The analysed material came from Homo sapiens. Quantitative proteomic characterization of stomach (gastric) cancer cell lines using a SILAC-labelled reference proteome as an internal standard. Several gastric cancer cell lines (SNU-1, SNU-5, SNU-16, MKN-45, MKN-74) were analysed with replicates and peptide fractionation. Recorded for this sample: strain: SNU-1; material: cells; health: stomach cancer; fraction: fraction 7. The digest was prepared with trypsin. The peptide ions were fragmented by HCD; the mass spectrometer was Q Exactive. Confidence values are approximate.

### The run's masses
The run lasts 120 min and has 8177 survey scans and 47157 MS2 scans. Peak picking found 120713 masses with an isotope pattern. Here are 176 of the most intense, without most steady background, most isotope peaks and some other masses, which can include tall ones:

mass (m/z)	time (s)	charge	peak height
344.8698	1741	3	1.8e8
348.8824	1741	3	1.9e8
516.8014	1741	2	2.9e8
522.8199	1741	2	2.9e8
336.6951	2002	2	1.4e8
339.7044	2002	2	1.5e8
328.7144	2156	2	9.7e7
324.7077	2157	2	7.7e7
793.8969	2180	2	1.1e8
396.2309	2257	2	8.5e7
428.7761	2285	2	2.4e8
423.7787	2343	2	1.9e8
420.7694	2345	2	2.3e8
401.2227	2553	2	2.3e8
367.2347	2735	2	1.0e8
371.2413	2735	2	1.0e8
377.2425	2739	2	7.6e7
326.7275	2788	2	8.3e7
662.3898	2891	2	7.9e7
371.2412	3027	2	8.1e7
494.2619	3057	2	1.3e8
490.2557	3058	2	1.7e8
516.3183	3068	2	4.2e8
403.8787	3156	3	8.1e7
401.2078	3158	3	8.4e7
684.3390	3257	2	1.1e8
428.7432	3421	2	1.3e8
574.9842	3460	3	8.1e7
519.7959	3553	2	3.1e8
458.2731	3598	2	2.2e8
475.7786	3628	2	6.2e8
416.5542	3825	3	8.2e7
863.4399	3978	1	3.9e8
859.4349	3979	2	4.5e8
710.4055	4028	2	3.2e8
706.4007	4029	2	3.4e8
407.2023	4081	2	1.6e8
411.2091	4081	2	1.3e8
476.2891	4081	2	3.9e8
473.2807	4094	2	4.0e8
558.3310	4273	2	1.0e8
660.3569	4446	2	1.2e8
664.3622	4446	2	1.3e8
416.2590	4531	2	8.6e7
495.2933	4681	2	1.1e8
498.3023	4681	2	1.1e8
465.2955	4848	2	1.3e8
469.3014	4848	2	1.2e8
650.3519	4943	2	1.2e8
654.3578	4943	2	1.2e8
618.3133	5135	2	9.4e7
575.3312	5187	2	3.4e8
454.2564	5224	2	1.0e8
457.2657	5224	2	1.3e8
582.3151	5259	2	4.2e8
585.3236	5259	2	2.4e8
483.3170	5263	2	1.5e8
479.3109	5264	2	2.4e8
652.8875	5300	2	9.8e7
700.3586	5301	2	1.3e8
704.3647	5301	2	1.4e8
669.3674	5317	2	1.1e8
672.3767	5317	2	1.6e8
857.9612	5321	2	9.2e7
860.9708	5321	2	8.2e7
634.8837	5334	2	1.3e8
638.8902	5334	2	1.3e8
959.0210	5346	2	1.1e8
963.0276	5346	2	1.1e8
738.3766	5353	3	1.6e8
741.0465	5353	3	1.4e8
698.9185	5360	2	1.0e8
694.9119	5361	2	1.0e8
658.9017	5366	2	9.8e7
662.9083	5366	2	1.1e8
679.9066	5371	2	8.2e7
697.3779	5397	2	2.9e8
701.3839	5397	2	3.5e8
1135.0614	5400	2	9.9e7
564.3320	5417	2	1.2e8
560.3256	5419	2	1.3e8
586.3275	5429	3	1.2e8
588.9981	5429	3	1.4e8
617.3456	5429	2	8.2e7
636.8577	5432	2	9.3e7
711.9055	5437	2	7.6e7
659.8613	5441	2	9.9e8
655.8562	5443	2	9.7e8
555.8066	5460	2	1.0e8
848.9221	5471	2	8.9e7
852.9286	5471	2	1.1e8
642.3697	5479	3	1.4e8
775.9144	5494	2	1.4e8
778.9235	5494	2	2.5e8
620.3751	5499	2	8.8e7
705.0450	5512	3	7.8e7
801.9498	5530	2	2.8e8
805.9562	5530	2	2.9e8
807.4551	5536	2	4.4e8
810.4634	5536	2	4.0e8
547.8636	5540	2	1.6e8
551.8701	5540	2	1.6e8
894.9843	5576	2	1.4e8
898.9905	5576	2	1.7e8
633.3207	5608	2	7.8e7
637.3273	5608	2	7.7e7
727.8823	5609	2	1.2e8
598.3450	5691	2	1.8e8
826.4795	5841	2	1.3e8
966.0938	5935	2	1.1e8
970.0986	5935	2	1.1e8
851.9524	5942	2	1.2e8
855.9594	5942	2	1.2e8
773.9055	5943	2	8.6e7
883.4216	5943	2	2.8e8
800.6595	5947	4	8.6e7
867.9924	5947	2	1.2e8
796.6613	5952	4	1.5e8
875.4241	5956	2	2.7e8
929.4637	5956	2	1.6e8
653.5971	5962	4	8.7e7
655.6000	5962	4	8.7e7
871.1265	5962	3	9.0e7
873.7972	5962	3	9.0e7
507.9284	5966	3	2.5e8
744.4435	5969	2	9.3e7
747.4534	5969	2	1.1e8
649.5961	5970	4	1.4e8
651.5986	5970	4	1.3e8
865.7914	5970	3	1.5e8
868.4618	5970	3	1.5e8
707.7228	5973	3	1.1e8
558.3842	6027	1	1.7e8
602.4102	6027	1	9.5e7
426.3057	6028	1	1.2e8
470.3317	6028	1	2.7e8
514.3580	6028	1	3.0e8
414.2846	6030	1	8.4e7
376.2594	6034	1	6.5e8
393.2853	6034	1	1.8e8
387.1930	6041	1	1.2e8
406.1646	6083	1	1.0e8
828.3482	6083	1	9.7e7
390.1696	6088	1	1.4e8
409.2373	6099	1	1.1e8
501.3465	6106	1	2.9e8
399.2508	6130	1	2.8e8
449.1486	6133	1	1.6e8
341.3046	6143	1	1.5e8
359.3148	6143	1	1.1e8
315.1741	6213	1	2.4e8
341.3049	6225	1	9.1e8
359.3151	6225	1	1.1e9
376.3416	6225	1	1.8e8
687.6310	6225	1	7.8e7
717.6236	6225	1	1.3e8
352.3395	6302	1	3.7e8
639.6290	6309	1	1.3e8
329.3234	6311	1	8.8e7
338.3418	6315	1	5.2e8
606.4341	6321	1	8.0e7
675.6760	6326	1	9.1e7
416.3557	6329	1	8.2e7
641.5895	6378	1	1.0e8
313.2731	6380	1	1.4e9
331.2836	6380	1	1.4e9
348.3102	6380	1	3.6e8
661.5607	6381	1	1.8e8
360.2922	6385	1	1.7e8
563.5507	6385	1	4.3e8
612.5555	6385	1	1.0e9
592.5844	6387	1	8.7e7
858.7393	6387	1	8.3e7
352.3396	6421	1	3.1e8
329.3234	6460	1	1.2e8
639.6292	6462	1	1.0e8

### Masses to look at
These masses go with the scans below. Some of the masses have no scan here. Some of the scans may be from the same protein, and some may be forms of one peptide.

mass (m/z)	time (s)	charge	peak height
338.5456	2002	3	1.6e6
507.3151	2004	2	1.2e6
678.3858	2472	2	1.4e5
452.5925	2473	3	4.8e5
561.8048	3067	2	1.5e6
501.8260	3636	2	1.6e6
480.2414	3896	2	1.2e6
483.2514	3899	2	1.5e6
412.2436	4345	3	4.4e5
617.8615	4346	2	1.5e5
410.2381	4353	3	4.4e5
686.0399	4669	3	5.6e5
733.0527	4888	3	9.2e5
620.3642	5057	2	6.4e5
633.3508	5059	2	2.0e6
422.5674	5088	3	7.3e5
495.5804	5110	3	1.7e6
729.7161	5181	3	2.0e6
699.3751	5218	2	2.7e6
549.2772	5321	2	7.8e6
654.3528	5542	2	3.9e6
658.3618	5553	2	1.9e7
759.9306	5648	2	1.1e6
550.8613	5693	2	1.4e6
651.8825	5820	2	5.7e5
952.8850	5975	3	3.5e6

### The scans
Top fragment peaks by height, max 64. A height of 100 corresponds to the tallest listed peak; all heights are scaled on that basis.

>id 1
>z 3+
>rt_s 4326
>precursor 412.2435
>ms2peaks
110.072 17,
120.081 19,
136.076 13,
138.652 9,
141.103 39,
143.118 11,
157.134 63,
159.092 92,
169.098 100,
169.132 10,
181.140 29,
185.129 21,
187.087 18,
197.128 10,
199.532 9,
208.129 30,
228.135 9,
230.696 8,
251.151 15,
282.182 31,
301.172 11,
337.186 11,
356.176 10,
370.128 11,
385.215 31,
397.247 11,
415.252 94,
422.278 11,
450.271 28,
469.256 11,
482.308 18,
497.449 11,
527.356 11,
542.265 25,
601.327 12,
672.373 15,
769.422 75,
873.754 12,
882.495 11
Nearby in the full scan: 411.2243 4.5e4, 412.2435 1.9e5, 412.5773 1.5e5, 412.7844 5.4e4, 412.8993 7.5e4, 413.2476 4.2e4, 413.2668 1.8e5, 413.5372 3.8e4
Peak assignments: y1+ +R(+6) = 181.14, y3+ +PH = 415.25, y3++ = 208.13, y4+ +W = 601.33, y4++ = 301.17, y5+ +A = 672.37, y6+ +P = 769.42, y6++ = 385.22, b2+ +LA = 185.13, b3+ +P = 282.18, a2+ = 157.13, AP-CO internal = 141.10, AP internal = 169.10, PALPA internal = 450.27, imm H = 110.07, imm W = 159.09
Best candidate: LAPALPAWPHR(+6)
Match confidence: 0.99
Source protein: 28S rRNA (cytosine-C(5))-methyltransferase (NSUN5, Q96P11)

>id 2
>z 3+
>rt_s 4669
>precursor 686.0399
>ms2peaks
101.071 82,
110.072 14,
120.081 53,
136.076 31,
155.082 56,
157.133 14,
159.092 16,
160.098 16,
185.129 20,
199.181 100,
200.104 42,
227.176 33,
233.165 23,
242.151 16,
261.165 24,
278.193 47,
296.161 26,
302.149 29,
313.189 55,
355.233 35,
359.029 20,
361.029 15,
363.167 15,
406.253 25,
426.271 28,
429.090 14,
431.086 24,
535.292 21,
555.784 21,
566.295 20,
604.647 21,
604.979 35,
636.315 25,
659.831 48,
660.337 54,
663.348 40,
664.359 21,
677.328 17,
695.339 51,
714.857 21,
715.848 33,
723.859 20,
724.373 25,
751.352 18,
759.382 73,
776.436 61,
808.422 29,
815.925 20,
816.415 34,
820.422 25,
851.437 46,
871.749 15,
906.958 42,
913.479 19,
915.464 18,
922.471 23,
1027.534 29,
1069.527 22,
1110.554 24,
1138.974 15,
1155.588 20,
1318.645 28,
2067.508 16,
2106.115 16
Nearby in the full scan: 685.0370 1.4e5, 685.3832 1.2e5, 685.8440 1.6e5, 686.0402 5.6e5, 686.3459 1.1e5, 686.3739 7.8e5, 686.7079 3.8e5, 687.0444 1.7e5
Peak assignments: y2+ +PR(+6) = 278.19, y3+ +Q = 406.25, y4+ +E = 535.29, y5+ +Q = 663.35, y6+ +L = 776.44, y7+ +H = 913.48, y8+ +N = 1027.53, y9+ +Q = 1155.59, y10+ +Y = 1318.65, y10++ = 659.83, y11++ +Q = 723.86, y12++ +A = 759.38, y13++ +L = 815.93, y14++ +A = 851.44, y15++ +Q = 915.46, b2+ +LL = 227.18, b3+ +Q = 355.23, b4+ +A = 426.27, y2-NH3+ = 261.17, y11-H2O++ = 714.86, y15-NH3++ = 906.96, a2+ = 199.18, AL-CO internal = 157.13, AL internal = 185.13, QA internal = 200.10, LQ internal = 242.15, LQA internal = 313.19, AQY internal = 363.17, imm Q = 101.07, imm H = 110.07, imm Y = 136.08, y10++ isotope = 660.34
Best candidate: LLQALAQYQNHLQEQPR(+6)
Match confidence: 0.99
Source protein: Myb-binding protein 1A (MYBBP1A, Q9BQG0)

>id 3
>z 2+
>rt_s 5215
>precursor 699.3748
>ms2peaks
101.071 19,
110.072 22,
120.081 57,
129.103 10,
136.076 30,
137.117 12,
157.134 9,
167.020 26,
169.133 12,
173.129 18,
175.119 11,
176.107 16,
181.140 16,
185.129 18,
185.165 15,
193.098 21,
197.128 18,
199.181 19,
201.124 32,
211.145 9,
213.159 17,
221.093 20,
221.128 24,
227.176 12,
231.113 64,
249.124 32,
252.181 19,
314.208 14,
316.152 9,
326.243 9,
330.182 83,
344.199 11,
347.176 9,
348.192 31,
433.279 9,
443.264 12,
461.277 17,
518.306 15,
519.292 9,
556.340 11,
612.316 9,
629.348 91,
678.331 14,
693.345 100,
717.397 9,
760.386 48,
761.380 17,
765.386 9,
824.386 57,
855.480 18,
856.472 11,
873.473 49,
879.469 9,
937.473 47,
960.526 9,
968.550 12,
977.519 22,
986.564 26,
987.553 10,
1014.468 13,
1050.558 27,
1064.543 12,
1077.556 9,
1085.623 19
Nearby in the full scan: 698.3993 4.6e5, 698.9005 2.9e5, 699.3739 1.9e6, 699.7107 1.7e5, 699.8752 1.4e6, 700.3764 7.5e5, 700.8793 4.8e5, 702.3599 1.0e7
Peak assignments: y1+ +R(+6) = 181.14, y6+ = 693.35, y6++ = 347.18, y7+ +M = 824.39, y8+ +L = 937.47, y9+ +L = 1050.56, b2+ +FT = 249.12, b3+ +V = 348.19, b4+ +L = 461.28, y6-CH4SO+ = 629.35, y7-CH4SO+ = 760.39, y8-CH4SO+ = 873.47, y9-CH4SO+ = 986.56, y10-CH4SO+ = 1085.62, b2-H2O+ = 231.11, b3-H2O+ = 330.18, b4-H2O+ = 443.26, a2+ = 221.13, a4+ = 433.28, TV-CO internal = 173.13, VL-CO internal = 185.17, LL-CO internal = 199.18, TV internal = 201.12, VL internal = 213.16, LL internal = 227.18, TVL internal = 314.21, VLL internal = 326.24, imm F = 120.08
Best candidate: FTVLLMPNGPM(ox)R(+6)
Match confidence: 0.99
Source protein: Proliferation-associated protein 2G4 (PA2G4, Q9UQ80)

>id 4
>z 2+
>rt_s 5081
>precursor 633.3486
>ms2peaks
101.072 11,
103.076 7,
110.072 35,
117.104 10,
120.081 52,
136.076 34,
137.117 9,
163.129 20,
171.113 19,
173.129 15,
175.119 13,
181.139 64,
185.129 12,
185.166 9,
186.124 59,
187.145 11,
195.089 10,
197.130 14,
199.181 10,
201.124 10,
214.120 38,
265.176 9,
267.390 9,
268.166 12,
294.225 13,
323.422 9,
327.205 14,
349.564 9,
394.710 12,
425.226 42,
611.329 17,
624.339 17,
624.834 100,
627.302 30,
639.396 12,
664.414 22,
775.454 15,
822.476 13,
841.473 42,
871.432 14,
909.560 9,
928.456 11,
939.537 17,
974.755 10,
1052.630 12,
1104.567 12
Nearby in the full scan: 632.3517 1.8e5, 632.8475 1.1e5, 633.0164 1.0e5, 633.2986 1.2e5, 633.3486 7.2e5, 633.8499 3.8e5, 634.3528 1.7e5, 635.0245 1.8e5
Peak assignments: y1+ +R(+6) = 181.14, y2+ +L = 294.23, y5+ +PFT = 639.40, y7+ +AM = 841.47, b3+ +R(+6)FD = 425.23, b5+ +AM = 627.30, b7+ +PF = 871.43, y1-H2O+ = 163.13, prec-H2O++ = 624.34, prec-NH3++ = 624.83, imm F = 120.08
Best candidate: R(+6)FDAMPFTLR(+6)
Match confidence: 0.99
Source protein: Proliferation-associated protein 2G4 (PA2G4, Q9UQ80)

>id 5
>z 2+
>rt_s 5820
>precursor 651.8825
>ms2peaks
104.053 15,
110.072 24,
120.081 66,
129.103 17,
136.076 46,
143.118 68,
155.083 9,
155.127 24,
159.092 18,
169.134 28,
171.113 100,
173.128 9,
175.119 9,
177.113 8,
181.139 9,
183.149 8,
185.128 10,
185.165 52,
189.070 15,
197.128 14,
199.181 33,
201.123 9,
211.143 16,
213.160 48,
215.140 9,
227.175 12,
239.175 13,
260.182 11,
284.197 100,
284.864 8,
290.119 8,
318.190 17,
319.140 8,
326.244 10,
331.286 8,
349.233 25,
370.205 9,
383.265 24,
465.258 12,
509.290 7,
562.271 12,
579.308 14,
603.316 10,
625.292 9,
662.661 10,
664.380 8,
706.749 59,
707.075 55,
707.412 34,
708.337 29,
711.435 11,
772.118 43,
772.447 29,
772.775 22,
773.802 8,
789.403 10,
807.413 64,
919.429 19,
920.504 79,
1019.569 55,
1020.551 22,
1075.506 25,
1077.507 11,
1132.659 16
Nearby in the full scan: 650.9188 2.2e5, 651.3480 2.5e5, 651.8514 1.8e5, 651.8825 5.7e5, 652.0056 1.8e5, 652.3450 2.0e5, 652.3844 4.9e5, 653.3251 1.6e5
Peak assignments: y1+ +K(+8) = 155.13, y2+ +Y = 318.19, y3+ +F = 465.26, y4+ +N = 579.31, y5+ +E = 708.34, y6+ +V = 807.41, y7+ +L = 920.50, y8+ +V = 1019.57, y9+ +I = 1132.66, b2+ +AV = 171.11, b3+ +I = 284.20, b4+ +V = 383.27, y4-NH3+ = 562.27, y6-H2O+ = 789.40, a2+ = 143.12, VI-CO internal = 185.17, VI internal = 213.16, IVL internal = 326.24, imm F = 120.08, imm Y = 136.08
Best candidate: AVIVLVENFYK(+8)
Match confidence: 0.99
Source protein: Protein S100-A16 (S100A16, Q96FQ6)

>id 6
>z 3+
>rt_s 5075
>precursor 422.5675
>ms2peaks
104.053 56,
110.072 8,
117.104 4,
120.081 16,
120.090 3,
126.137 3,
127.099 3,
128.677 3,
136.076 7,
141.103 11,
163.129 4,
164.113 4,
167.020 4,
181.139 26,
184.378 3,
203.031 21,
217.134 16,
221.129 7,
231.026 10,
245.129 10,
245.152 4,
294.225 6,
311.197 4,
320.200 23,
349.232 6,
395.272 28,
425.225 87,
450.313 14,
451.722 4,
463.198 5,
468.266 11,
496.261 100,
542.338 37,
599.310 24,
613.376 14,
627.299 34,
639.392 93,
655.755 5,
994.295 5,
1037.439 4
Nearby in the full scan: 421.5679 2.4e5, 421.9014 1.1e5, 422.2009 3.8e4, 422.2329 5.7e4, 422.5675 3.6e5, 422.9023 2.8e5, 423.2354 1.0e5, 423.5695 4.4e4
Same neutral mass as scan 4, in a different charge state and at about the same time. The peaks in common include that scan's b3+, b5+, y1+, y2+ and y5+.
Peak assignments: y1+ +R(+6) = 181.14, y2+ +L = 294.23, y3+ +T = 395.27, y4+ +F = 542.34, y5+ +P = 639.39, y5++ = 320.20, b3+ +R(+6)FD = 425.23, b4+ +A = 496.26, b5+ +M = 627.30, y1-H2O+ = 163.13, y1-NH3+ = 164.11, y5-H2O++ = 311.20, a4+ = 468.27, a5+ = 599.31, PF-CO internal = 217.13, PF internal = 245.13, imm M = 104.05, imm F = 120.08
Best candidate: R(+6)FDAMPFTLR(+6)
Match confidence: 0.99
Source protein: Proliferation-associated protein 2G4 (PA2G4, Q9UQ80)

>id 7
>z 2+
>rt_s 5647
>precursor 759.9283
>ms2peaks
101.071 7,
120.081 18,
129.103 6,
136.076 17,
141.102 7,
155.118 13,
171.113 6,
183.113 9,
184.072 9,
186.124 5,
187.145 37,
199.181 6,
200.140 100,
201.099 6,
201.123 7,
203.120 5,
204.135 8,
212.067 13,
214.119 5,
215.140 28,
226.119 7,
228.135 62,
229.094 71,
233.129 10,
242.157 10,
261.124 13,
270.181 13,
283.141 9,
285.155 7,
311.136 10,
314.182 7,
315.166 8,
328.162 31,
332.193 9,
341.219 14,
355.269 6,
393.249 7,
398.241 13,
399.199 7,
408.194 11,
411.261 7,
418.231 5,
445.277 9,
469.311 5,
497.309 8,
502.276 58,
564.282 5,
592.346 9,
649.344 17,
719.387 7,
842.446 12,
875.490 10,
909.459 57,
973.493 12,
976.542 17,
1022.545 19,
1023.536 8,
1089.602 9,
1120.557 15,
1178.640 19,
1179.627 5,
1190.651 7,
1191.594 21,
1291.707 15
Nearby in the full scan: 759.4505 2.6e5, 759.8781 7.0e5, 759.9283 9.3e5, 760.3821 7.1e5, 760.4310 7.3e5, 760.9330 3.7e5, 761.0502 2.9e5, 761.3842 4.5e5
Peak assignments: y2+ +SK(+8) = 242.16, y4+ +PY = 502.28, y5+ +F = 649.34, y7+ +PY = 909.46, y8+ +I = 1022.55, y10+ +GV = 1178.64, b2+ +NI = 228.14, b3+ +I = 341.22, b4+ +G = 398.24, b5+ +V = 497.31, a2+ = 200.14, a5+ = 469.31, IG internal = 171.11, PY-CO internal = 233.13, PY internal = 261.12, IGV internal = 270.18, PYF internal = 408.19, imm F = 120.08, imm Y = 136.08
Best candidate: NIIGVIPYFPYSK(+8)
Match confidence: 0.99
Source protein: Phosphoribosyl pyrophosphate synthase-associated protein 1 (PRPSAP1, Q14558)

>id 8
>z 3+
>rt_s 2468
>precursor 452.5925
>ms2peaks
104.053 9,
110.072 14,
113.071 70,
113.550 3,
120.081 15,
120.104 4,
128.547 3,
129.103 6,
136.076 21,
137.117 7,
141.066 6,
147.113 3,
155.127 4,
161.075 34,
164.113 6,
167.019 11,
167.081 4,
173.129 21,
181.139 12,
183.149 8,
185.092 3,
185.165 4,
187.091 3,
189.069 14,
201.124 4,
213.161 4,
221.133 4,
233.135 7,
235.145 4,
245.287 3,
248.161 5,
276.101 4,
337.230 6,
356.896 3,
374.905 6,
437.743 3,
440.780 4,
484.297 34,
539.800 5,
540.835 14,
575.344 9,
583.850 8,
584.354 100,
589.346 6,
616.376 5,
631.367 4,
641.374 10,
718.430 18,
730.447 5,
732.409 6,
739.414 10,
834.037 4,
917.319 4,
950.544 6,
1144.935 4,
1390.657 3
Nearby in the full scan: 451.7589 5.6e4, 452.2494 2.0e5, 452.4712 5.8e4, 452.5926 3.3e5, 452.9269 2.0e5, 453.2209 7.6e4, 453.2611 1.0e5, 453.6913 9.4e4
Peak assignments: y1+ +R(+6) = 181.14, y3+ +VG = 337.23, y7+ = 718.43, y8++ +R(+6) = 440.78, y9++ +S = 484.30, y10++ +I = 540.84, y11++ +S = 584.35, b2+ +GM = 189.07, b3+ +S = 276.10, y1-NH3+ = 164.11, y2-NH3+ = 221.13, y11-H2O++ = 575.34, a2+ = 161.08, SI-CO internal = 173.13, SI internal = 201.12, imm M = 104.05
Best candidate: GMSISR(+6)PNAVVGR(+6)
Match confidence: 0.99
Source protein: Beta-1,4-galactosyltransferase 1 (B4GALT1, P15291)

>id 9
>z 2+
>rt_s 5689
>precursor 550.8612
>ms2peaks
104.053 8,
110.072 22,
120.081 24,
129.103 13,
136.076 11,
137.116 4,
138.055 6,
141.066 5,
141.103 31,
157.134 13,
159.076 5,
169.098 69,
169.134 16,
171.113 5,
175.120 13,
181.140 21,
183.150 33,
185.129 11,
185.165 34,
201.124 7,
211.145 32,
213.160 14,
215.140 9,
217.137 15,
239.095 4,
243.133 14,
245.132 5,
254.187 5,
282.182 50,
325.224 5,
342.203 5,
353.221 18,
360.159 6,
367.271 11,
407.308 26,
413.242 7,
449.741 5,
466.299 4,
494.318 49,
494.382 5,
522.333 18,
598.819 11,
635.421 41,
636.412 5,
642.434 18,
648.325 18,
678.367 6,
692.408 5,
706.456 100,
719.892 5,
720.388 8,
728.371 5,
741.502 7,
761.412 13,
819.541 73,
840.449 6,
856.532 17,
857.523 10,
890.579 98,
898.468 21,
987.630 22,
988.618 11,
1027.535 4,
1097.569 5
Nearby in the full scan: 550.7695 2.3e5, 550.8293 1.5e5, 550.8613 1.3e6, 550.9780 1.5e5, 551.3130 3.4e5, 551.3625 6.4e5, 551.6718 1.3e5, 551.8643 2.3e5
Peak assignments: y1+ +R(+6) = 181.14, y3+ +LL = 407.31, y4+ +D = 522.33, y5+ +L = 635.42, y6+ +A = 706.46, y7+ +I = 819.54, y8+ +A = 890.58, y9+ +P = 987.63, y9++ = 494.32, b2+ +LP = 211.15, b3+ +A = 282.18, b5+ +IA = 466.30, a2+ = 183.15, a3+ = 254.19, PA-CO internal = 141.10, AI-CO internal = 157.13, PA internal = 169.10, AI internal = 185.13, LDL internal = 342.20, PAIA internal = 353.22, IALD internal = 413.24
Best candidate: LPAIALDLLR(+6)
Match confidence: 0.99
Source protein: Myb-binding protein 1A (MYBBP1A, Q9BQG0)

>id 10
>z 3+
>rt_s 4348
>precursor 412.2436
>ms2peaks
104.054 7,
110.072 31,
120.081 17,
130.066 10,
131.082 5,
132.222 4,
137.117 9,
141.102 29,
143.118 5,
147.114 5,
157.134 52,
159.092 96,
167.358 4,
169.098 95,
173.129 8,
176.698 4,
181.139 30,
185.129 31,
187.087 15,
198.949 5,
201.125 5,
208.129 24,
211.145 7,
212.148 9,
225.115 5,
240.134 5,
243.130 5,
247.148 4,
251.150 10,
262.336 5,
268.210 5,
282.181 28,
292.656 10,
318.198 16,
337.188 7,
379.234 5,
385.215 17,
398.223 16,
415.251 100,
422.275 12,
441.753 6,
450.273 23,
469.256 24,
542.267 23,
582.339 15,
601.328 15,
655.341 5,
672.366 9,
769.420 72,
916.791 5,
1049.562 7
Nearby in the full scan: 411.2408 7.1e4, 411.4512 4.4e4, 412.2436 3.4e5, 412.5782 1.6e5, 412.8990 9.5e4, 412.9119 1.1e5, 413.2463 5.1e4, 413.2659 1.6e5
Same precursor as scan 1 and at about the same time. Recurring here: that scan's b3+, y1+, y3+, y3++, y4+, y5+, y6+ and y6++.
Peak assignments: y1+ +R(+6) = 181.14, y2+ +H = 318.20, y3+ +P = 415.25, y3++ = 208.13, y4+ +W = 601.33, y5+ +A = 672.37, y6+ +P = 769.42, y6++ = 385.22, y7++ +L = 441.75, b2+ +LA = 185.13, b3+ +P = 282.18, y3-NH3+ = 398.22, y4-NH3++ = 292.66, y5-NH3+ = 655.34, a2+ = 157.13, AP-CO internal = 141.10, AP internal = 169.10, LP internal = 211.15, APA internal = 240.13, PALP internal = 379.23, PALPA internal = 450.27, imm H = 110.07, imm W = 159.09
Best candidate: LAPALPAWPHR(+6)
Match confidence: 0.99
Source protein: 28S rRNA (cytosine-C(5))-methyltransferase (NSUN5, Q96P11)

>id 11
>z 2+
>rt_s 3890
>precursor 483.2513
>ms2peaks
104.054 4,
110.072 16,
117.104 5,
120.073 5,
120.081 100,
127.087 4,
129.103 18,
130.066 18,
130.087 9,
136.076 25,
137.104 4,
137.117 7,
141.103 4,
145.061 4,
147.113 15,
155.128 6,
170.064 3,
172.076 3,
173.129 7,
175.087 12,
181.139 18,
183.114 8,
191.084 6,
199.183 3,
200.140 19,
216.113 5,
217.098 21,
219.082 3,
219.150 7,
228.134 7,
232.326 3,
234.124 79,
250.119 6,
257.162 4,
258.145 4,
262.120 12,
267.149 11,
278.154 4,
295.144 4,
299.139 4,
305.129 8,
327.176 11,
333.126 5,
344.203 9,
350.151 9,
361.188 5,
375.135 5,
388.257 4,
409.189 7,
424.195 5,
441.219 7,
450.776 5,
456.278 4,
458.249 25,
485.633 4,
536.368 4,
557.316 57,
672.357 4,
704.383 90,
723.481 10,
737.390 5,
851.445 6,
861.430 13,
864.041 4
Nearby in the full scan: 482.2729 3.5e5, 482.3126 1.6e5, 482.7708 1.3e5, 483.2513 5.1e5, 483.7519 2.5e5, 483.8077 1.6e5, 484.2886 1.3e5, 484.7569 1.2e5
Peak assignments: y1+ +R(+6) = 181.14, y2+ +Y = 344.20, y3+ +N = 458.25, y4+ +V = 557.32, y5+ +F = 704.38, y6+ +F = 851.45, b2+ +NF = 262.12, b3+ +F = 409.19, y2-NH3+ = 327.18, y3-NH3+ = 441.22, a2+ = 234.12, FF-CO internal = 267.15, FF internal = 295.14, FVN internal = 361.19, imm F = 120.08, imm Y = 136.08
Best candidate: NFFVNYR(+6)
Match confidence: 0.99
Source protein: REST corepressor 1 (RCOR1, Q9UKL0) (or a close relative)

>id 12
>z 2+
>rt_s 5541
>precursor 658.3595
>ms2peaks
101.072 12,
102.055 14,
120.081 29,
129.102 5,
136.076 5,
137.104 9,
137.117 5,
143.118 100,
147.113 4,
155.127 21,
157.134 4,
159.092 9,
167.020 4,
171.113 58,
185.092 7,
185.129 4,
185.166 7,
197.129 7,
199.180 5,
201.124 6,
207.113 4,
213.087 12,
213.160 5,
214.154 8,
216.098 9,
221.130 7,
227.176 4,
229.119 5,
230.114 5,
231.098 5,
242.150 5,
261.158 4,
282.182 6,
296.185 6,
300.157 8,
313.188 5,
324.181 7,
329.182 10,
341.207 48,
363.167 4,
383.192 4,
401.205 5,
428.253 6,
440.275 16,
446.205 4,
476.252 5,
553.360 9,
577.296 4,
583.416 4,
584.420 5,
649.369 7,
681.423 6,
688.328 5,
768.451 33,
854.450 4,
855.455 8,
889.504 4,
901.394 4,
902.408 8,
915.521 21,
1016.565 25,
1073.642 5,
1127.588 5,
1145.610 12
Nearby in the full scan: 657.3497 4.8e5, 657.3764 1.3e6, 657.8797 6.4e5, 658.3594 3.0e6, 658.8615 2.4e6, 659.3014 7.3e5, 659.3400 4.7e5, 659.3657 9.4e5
Peak assignments: y1+ +K(+8) = 155.13, y2+ +W = 341.21, y3+ +V = 440.28, y4+ +L = 553.36, y5+ +Q = 681.42, y6+ +S = 768.45, y7+ +F = 915.52, y8+ +T = 1016.57, y9+ +E = 1145.61, b2+ +GL = 171.11, b3+ +E = 300.16, b4+ +T = 401.21, y1-H2O+ = 137.12, y2-NH3+ = 324.18, b4-H2O+ = 383.19, a2+ = 143.12, LV-CO internal = 185.17, ET-H2O internal = 213.09, LV internal = 213.16, QL-CO internal = 214.15, SQ internal = 216.10, ET internal = 231.10, QL internal = 242.15, SQL internal = 329.18, FSQ internal = 363.17, SQLV internal = 428.25, FSQL internal = 476.25, imm Q = 101.07, imm E = 102.06, imm F = 120.08, imm W = 159.09
Best candidate: GLETFSQLVWK(+8)
Match confidence: 0.99
Source protein: Beta-hexosaminidase subunit alpha (HEXA, P06865)

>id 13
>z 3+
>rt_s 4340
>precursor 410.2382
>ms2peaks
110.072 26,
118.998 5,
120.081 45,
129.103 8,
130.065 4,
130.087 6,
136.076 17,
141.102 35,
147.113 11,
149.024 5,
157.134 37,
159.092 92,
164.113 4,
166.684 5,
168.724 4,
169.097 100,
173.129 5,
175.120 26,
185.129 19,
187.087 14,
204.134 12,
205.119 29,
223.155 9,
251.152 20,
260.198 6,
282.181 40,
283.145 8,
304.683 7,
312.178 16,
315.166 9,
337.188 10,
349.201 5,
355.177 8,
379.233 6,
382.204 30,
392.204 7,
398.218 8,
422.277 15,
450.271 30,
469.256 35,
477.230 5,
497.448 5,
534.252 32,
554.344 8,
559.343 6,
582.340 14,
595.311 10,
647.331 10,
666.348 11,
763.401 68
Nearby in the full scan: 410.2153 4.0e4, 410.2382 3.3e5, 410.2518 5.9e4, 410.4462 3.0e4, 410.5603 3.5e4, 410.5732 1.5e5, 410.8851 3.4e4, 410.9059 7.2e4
Relative to scan 1, this peptide measures about 6.02 Da lighter. Recurring here: scan 1's b2+ and b3+. Shifted by that mass, divided by the ion's charge: that scan's y1+ to 175.12, y3++ to 205.12, y4+ to 595.31, y5+ to 666.35, y6+ to 763.40.
Peak assignments: y1+ +R = 175.12, y2+ +H = 312.18, y3++ +P = 205.12, y4+ +W = 595.31, y5+ +A = 666.35, y6+ +P = 763.40, y6++ = 382.20, b2+ +LA = 185.13, b3+ +P = 282.18, y3-NH3+ = 392.20, a2+ = 157.13, AP-CO internal = 141.10, AP internal = 169.10, PAW internal = 355.18, PALP internal = 379.23, PALPA internal = 450.27, imm H = 110.07, imm W = 159.09
Best candidate: LAPALPAWPHR
Match confidence: 0.99
Source protein: 28S rRNA (cytosine-C(5))-methyltransferase (NSUN5, Q96P11)

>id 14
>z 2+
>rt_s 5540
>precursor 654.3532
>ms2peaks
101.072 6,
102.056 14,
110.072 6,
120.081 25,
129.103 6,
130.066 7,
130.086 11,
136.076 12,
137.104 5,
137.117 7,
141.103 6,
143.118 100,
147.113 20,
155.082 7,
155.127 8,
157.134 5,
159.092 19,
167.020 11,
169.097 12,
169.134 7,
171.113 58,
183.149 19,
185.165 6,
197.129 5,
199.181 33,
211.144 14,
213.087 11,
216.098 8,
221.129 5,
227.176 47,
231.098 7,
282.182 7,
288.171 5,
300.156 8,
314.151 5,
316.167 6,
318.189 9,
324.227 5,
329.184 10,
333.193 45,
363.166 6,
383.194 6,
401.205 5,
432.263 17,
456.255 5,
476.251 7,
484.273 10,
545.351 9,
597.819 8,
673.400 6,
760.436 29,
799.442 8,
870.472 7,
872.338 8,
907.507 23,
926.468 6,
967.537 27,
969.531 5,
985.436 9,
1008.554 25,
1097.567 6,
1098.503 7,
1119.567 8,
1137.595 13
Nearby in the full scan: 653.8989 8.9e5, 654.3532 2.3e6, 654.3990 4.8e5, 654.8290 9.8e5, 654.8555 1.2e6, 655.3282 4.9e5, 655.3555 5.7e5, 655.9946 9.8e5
Relative to scan 12, the neutral mass is about 8.01 Da lighter. Shared peaks include scan 12's b2+, b3+ and b4+. Moved by the same mass: scan 12's y1+ to 147.11, y2+ to 333.19, y3+ to 432.26, y4+ to 545.35, y5+ to 673.40.
Peak assignments: y1+ +K = 147.11, y2+ +W = 333.19, y3+ +V = 432.26, y4+ +L = 545.35, y5+ +Q = 673.40, y6+ +S = 760.44, y7+ +F = 907.51, y8+ +T = 1008.55, y9+ +E = 1137.60, b2+ +GL = 171.11, b3+ +E = 300.16, b4+ +T = 401.21, y1-H2O+ = 129.10, y1-NH3+ = 130.09, y2-NH3+ = 316.17, b4-H2O+ = 383.19, a2+ = 143.12, ET-H2O internal = 213.09, SQ internal = 216.10, ET internal = 231.10, SQL internal = 329.18, FSQ internal = 363.17, FSQL internal = 476.25, imm Q = 101.07, imm E = 102.06, imm F = 120.08, imm W = 159.09
Best candidate: GLETFSQLVWK
Match confidence: 0.99
Source protein: Beta-hexosaminidase subunit alpha (HEXA, P06865)

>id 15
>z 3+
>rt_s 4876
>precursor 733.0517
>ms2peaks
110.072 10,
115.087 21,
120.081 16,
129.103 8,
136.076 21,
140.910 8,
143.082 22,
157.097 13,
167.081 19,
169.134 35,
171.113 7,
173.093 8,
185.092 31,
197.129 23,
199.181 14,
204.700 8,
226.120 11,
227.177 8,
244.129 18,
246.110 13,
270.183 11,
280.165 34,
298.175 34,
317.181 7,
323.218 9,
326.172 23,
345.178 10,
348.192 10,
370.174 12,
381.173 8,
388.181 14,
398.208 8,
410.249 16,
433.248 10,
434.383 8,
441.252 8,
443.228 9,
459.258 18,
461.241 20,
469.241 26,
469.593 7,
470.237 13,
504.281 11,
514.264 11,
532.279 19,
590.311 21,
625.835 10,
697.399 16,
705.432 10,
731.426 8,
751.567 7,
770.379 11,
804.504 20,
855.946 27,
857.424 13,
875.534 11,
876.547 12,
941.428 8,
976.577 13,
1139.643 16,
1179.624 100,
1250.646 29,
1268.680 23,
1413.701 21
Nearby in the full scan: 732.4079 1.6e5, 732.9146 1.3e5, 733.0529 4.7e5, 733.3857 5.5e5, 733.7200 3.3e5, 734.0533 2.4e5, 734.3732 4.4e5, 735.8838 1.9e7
Peak assignments: y3+ +PAK(+8) = 323.22, y4+ +S = 410.25, y7+ +AHL = 731.43, y11+ = 1179.62, y11++ = 590.31, y12+ +A = 1250.65, y12++ = 625.84, y13+ +Y = 1413.70, y16++ +PSI = 855.95, b2+ +AA = 143.08, b3+ +T = 244.13, b5+ +SG = 388.18, b3-H2O+ = 226.12, b5-H2O+ = 370.17, b6-H2O+ = 469.24, a2+ = 115.09, TSG internal = 246.11, PSI-H2O internal = 280.17, PSI internal = 298.18, TSGV internal = 345.18, IYA internal = 348.19, PSIY internal = 461.24, PSIYA internal = 532.28, imm H = 110.07, imm Y = 136.08
Best candidate: AATSGVPSIYAPSTYAHLSPAK(+8)
Match confidence: 0.90
Source protein: Lipolysis-stimulated lipoprotein receptor (LSR, Q86X29)

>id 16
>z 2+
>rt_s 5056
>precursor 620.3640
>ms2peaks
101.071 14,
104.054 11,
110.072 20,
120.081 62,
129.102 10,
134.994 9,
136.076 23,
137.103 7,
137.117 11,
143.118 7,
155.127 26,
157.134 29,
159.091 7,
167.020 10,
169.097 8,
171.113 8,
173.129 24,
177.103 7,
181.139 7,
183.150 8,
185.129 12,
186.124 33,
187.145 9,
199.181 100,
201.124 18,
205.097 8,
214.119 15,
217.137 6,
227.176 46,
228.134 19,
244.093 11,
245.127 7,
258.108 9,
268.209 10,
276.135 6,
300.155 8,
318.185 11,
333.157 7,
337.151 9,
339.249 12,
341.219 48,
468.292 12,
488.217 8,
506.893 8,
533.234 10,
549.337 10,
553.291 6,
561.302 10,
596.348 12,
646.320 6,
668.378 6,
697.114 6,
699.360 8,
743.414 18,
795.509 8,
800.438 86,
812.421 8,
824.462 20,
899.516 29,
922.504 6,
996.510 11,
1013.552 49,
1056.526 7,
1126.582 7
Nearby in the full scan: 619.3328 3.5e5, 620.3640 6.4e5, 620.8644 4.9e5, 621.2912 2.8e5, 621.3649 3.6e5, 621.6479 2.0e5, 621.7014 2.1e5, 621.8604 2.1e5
Peak assignments: y1+ +K(+8) = 155.13, y2+ +L = 268.21, y3+ +A = 339.25, y4+ +E = 468.29, y5+ +Q = 596.35, y6+ +F = 743.41, y7+ +G = 800.44, y8+ +V = 899.52, y9+ +N = 1013.55, b2+ +LL = 227.18, b3+ +N = 341.22, y1-H2O+ = 137.12, a2+ = 199.18, AL-CO internal = 157.13, GF-CO internal = 177.10, AL internal = 185.13, NV-CO internal = 186.12, GF internal = 205.10, NV internal = 214.12, LN internal = 228.13, QE internal = 258.11, FQ internal = 276.14, GFQ internal = 333.16, imm Q = 101.07, imm F = 120.08
Best candidate: LLNVGFQEALK(+8)
Match confidence: 0.99
Source protein: Beta-1,4-galactosyltransferase 1 (B4GALT1, P15291)

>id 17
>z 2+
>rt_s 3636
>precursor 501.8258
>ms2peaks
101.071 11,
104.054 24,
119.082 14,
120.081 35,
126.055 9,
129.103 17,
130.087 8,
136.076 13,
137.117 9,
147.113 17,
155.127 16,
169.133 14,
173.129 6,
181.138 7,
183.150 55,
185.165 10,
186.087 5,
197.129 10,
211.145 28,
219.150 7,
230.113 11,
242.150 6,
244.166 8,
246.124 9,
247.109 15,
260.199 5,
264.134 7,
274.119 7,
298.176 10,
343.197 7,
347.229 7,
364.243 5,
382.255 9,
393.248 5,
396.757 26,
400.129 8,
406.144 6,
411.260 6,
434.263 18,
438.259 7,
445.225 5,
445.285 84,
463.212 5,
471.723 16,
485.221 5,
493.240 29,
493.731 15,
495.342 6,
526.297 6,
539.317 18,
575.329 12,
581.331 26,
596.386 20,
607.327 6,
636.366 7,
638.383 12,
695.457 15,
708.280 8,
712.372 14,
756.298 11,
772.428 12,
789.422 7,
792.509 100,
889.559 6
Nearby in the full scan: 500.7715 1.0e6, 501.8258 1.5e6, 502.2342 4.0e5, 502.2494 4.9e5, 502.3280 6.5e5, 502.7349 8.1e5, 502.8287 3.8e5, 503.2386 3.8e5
Peak assignments: y1+ +K(+8) = 155.13, y3+ +QV = 382.26, y4+ +L = 495.34, y5+ +T = 596.39, y6+ +V = 695.46, y7+ +P = 792.51, y7++ = 396.76, y8+ +P = 889.56, y8++ = 445.29, b2+ +LP = 211.15, y1-H2O+ = 137.12, y3-H2O+ = 364.24, a2+ = 183.15, PVT internal = 298.18, TLQ internal = 343.20, PVTL internal = 411.26, PVTLQ internal = 539.32, imm Q = 101.07
Best candidate: LPPVTLQVK(+8)
Match confidence: 0.99
Source protein: Ladinin-1 (LAD1, O00515)

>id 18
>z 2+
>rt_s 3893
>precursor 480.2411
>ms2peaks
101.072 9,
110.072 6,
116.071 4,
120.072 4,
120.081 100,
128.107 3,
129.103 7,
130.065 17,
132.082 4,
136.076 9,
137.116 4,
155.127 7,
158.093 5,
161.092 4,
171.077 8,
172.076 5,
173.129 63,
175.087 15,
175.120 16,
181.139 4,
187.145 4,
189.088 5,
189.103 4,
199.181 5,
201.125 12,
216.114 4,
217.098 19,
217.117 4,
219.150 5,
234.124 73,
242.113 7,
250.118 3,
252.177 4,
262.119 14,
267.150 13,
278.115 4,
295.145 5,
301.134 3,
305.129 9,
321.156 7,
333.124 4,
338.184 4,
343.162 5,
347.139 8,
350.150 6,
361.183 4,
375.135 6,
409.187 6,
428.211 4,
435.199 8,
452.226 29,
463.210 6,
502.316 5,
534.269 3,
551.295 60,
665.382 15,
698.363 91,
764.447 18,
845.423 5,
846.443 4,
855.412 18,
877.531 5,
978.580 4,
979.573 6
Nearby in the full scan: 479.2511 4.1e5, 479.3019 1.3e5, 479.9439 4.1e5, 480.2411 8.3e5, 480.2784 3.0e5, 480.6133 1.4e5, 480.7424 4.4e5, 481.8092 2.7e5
Against scan 11, the neutral mass is about 6.02 Da lighter. Recurring here: scan 11's b2+ and b3+. Moved by the same mass: that scan's y1+ to 175.12, y2+ to 338.18, y3+ to 452.23, y4+ to 551.30, y5+ to 698.36.
Peak assignments: y1+ +R = 175.12, y2+ +Y = 338.18, y3+ +N = 452.23, y4+ +V = 551.30, y5+ +F = 698.36, b2+ +NF = 262.12, b3+ +F = 409.19, y1-NH3+ = 158.09, y2-NH3+ = 321.16, y3-NH3+ = 435.20, y4-NH3+ = 534.27, a2+ = 234.12, NY-CO internal = 250.12, FF-CO internal = 267.15, NY internal = 278.12, FF internal = 295.15, imm F = 120.08, imm Y = 136.08
Best candidate: NFFVNYR
Match confidence: 0.99
Source protein: REST corepressor 1 (RCOR1, Q9UKL0) (or a close relative)

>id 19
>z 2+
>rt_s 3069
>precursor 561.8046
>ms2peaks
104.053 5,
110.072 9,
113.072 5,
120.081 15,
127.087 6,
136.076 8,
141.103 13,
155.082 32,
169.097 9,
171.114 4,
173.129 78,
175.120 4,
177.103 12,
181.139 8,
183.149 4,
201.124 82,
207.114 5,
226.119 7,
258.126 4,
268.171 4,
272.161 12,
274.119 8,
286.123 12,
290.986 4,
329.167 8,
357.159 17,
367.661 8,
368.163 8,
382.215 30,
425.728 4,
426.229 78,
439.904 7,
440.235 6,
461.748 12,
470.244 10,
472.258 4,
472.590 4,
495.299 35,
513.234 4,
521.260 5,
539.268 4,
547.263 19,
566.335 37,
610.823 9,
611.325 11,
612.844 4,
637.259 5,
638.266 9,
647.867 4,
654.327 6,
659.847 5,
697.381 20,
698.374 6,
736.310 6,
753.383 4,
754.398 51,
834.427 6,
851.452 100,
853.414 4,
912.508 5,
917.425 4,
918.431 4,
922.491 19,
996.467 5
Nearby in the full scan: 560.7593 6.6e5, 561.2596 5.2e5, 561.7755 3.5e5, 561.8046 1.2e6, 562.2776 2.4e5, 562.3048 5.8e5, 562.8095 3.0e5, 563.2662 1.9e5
Peak assignments: y1+ +R(+6) = 181.14, y4+ +GSG = 382.22, y5+ +L = 495.30, y6+ +A = 566.34, y7+ +M = 697.38, y8+ +G = 754.40, y9+ +P = 851.45, y10+ +A = 922.49, y10++ = 461.75, b2+ +SL = 201.12, b3+ +A = 272.16, y9-NH3+ = 834.43, b6-H2O+ = 539.27, a2+ = 173.13, PG-CO internal = 127.09, AP-CO internal = 141.10, PG internal = 155.08, AP internal = 169.10, LG internal = 171.11, APG internal = 226.12, PGM internal = 286.12, APGM internal = 357.16, PGMAL internal = 470.24, imm M = 104.05
Best candidate: SLAPGMALGSGR(+6)
Match confidence: 0.99
Source protein: Ladinin-1 (LAD1, O00515)

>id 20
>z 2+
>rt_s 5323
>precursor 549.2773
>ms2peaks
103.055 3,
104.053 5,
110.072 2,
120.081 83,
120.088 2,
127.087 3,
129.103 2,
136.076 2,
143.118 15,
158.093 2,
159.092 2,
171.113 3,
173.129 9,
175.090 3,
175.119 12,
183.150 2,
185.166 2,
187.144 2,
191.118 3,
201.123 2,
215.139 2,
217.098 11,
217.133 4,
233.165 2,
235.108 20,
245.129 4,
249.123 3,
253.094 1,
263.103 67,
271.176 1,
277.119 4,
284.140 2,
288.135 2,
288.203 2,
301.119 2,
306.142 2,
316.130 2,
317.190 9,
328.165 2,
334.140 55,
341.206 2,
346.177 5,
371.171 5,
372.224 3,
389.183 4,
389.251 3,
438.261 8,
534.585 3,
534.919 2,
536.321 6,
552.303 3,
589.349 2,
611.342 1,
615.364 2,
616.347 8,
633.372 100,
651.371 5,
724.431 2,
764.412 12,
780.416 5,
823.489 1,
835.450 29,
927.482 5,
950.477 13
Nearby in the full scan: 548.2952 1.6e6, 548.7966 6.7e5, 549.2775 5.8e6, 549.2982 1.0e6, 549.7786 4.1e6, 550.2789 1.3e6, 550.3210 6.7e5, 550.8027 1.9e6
Peak assignments: y1+ +R = 175.12, y2+ +L = 288.20, y3+ +T = 389.25, y4+ +F = 536.32, y5+ +P = 633.37, y5++ = 317.19, y6+ +M = 764.41, y7+ +A = 835.45, y8+ +D = 950.48, b2+ +FD = 263.10, b3+ +A = 334.14, y1-NH3+ = 158.09, y2-NH3+ = 271.18, y3-NH3+ = 372.22, y5-H2O+ = 615.36, y5-NH3+ = 616.35, b3-H2O+ = 316.13, a2+ = 235.11, a3+ = 306.14, TL-CO internal = 187.14, TL internal = 215.14, PF-CO internal = 217.13, PF internal = 245.13, FT internal = 249.12, PFT-H2O internal = 328.17, PFT internal = 346.18, imm M = 104.05, imm F = 120.08
Best candidate: FDAMPFTLR
Match confidence: 0.99
Source protein: Proliferation-associated protein 2G4 (PA2G4, Q9UQ80)

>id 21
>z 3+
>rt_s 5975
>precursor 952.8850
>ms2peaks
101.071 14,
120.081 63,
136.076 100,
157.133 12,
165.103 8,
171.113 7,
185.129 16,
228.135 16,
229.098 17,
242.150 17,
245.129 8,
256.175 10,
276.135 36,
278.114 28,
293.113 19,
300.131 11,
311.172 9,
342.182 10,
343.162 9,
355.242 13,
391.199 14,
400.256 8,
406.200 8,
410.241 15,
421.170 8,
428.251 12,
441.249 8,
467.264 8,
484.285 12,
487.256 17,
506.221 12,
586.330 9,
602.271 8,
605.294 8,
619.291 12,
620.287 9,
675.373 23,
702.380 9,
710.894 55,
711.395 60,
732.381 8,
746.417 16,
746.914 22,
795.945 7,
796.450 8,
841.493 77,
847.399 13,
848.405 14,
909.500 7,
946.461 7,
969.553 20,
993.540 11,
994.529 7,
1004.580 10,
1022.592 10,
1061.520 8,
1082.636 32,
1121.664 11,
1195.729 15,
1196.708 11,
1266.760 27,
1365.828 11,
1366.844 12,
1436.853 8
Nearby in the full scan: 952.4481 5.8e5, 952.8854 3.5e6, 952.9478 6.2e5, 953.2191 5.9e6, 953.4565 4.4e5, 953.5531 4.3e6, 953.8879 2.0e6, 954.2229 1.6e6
Peak assignments: y2+ +TK(+8) = 256.18, y3+ +V = 355.24, y4+ +E = 484.29, y7+ +PFL = 841.49, y8+ +Q = 969.55, y9+ +L = 1082.64, y10+ +L = 1195.73, y11+ +A = 1266.76, y12+ +V = 1365.83, y13+ +A = 1436.85, b2+ +AL = 185.13, b3+ +G = 242.15, b5+ +SV = 428.25, b10+ = 909.50, b11+ +L = 1022.59, b12+ +V = 1121.66, b4-H2O+ = 311.17, b5-H2O+ = 410.24, b6-H2O+ = 467.26, b11-H2O+ = 1004.58, a2+ = 157.13, a5+ = 400.26, NNA internal = 300.13, LVNN internal = 441.25, PFLE internal = 487.26, imm Q = 101.07, imm F = 120.08
Best candidate: ALGSVGPVDLLVNNAAVALLQPFLEVTK(+8)
Match confidence: 0.99
Source protein: L-xylulose reductase (DCXR, Q7Z4W1)

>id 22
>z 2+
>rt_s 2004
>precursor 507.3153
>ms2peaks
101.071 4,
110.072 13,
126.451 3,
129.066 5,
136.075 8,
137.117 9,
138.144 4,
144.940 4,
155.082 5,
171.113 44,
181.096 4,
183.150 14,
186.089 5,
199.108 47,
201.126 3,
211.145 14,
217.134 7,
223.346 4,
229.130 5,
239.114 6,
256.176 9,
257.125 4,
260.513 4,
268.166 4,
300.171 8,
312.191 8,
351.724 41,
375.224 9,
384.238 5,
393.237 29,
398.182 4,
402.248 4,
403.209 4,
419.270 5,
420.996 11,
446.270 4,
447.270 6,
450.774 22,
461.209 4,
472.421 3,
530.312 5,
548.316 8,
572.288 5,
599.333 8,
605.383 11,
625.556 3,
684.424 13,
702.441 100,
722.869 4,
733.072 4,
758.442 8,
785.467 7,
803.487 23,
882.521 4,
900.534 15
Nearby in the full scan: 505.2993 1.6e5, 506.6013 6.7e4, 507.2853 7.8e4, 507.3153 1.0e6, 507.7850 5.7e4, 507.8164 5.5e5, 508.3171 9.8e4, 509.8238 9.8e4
Peak assignments: y2+ +TK(+8) = 256.18, y3+ +H = 393.24, y5+ +VI = 605.38, y6+ +P = 702.44, y6++ = 351.72, y7+ +T = 803.49, y7++ = 402.25, y8+ +P = 900.53, y8++ = 450.77, b2+ +IP = 211.15, b3+ +T = 312.19, y1-H2O+ = 137.12, y3-H2O+ = 375.22, y6-H2O+ = 684.42, y7-H2O+ = 785.47, y8-H2O+ = 882.52, a2+ = 183.15, PT-CO internal = 171.11, PT-H2O internal = 181.10, PT internal = 199.11, HT internal = 239.11, PVIH internal = 447.27, imm H = 110.07
Best candidate: IPTPVIHTK(+8)
Match confidence: 0.99
Source protein: Creatine kinase U-type, mitochondrial (CKMT1A, P12532)

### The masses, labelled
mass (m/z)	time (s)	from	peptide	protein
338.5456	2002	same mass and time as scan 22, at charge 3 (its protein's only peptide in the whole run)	IPTPVIHTK(+8)	CKMT1A (rests on one peptide)
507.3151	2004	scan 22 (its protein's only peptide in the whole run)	IPTPVIHTK(+8)	CKMT1A (rests on one peptide)
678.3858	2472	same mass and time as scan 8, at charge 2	GMSISR(+6)PNAVVGR(+6)	B4GALT1
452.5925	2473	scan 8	GMSISR(+6)PNAVVGR(+6)	B4GALT1
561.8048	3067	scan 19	SLAPGMALGSGR(+6)	LAD1
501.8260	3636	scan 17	LPPVTLQVK(+8)	LAD1
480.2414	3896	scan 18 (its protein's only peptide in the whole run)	NFFVNYR	RCOR1 (or a close relative) (rests on one peptide)
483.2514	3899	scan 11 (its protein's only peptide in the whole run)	NFFVNYR(+6)	RCOR1 (or a close relative) (rests on one peptide)
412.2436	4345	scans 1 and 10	LAPALPAWPHR(+6)	NSUN5
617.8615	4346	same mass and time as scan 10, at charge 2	LAPALPAWPHR(+6)	NSUN5
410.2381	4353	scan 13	LAPALPAWPHR	NSUN5
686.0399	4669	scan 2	LLQALAQYQNHLQEQPR(+6)	MYBBP1A
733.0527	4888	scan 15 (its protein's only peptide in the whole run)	AATSGVPSIYAPSTYAHLSPAK(+8)	LSR (rests on one peptide)
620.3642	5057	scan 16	LLNVGFQEALK(+8)	B4GALT1
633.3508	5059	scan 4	R(+6)FDAMPFTLR(+6)	PA2G4
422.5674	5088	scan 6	R(+6)FDAMPFTLR(+6)	PA2G4
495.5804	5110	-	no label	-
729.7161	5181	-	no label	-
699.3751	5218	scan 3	FTVLLMPNGPM(ox)R(+6)	PA2G4
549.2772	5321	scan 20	FDAMPFTLR	PA2G4
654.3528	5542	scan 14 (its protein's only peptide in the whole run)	GLETFSQLVWK	HEXA (rests on one peptide)
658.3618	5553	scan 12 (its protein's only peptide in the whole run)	GLETFSQLVWK(+8)	HEXA (rests on one peptide)
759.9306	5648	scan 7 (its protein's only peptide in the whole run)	NIIGVIPYFPYSK(+8)	PRPSAP1 (rests on one peptide)
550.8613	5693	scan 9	LPAIALDLLR(+6)	MYBBP1A
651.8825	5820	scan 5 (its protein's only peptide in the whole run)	AVIVLVENFYK(+8)	S100A16 (rests on one peptide)
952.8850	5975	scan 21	ALGSVGPVDLLVNNAAVALLQPFLEVTK(+8)	DCXR

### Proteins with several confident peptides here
- Scans 2 and 9: 2 peptides of Myb-binding protein 1A (MYBBP1A, Q9BQG0). These scans cover residues 162-178 and 264-273 of its 1328 residues.
- Scans 3, 4, 6 and 20: 3 peptides of Proliferation-associated protein 2G4 (PA2G4, Q9UQ80). These scans cover residues 272-281 and 321-332 of its 394 residues.
- Scans 8 and 16: 2 peptides of Beta-1,4-galactosyltransferase 1 (B4GALT1, P15291). These scans cover residues 227-237 and 325-337 of its 398 residues.
- Scans 17 and 19: 2 peptides of Ladinin-1 (LAD1, O00515). These scans cover residues 242-253 and 336-344 of its 517 residues.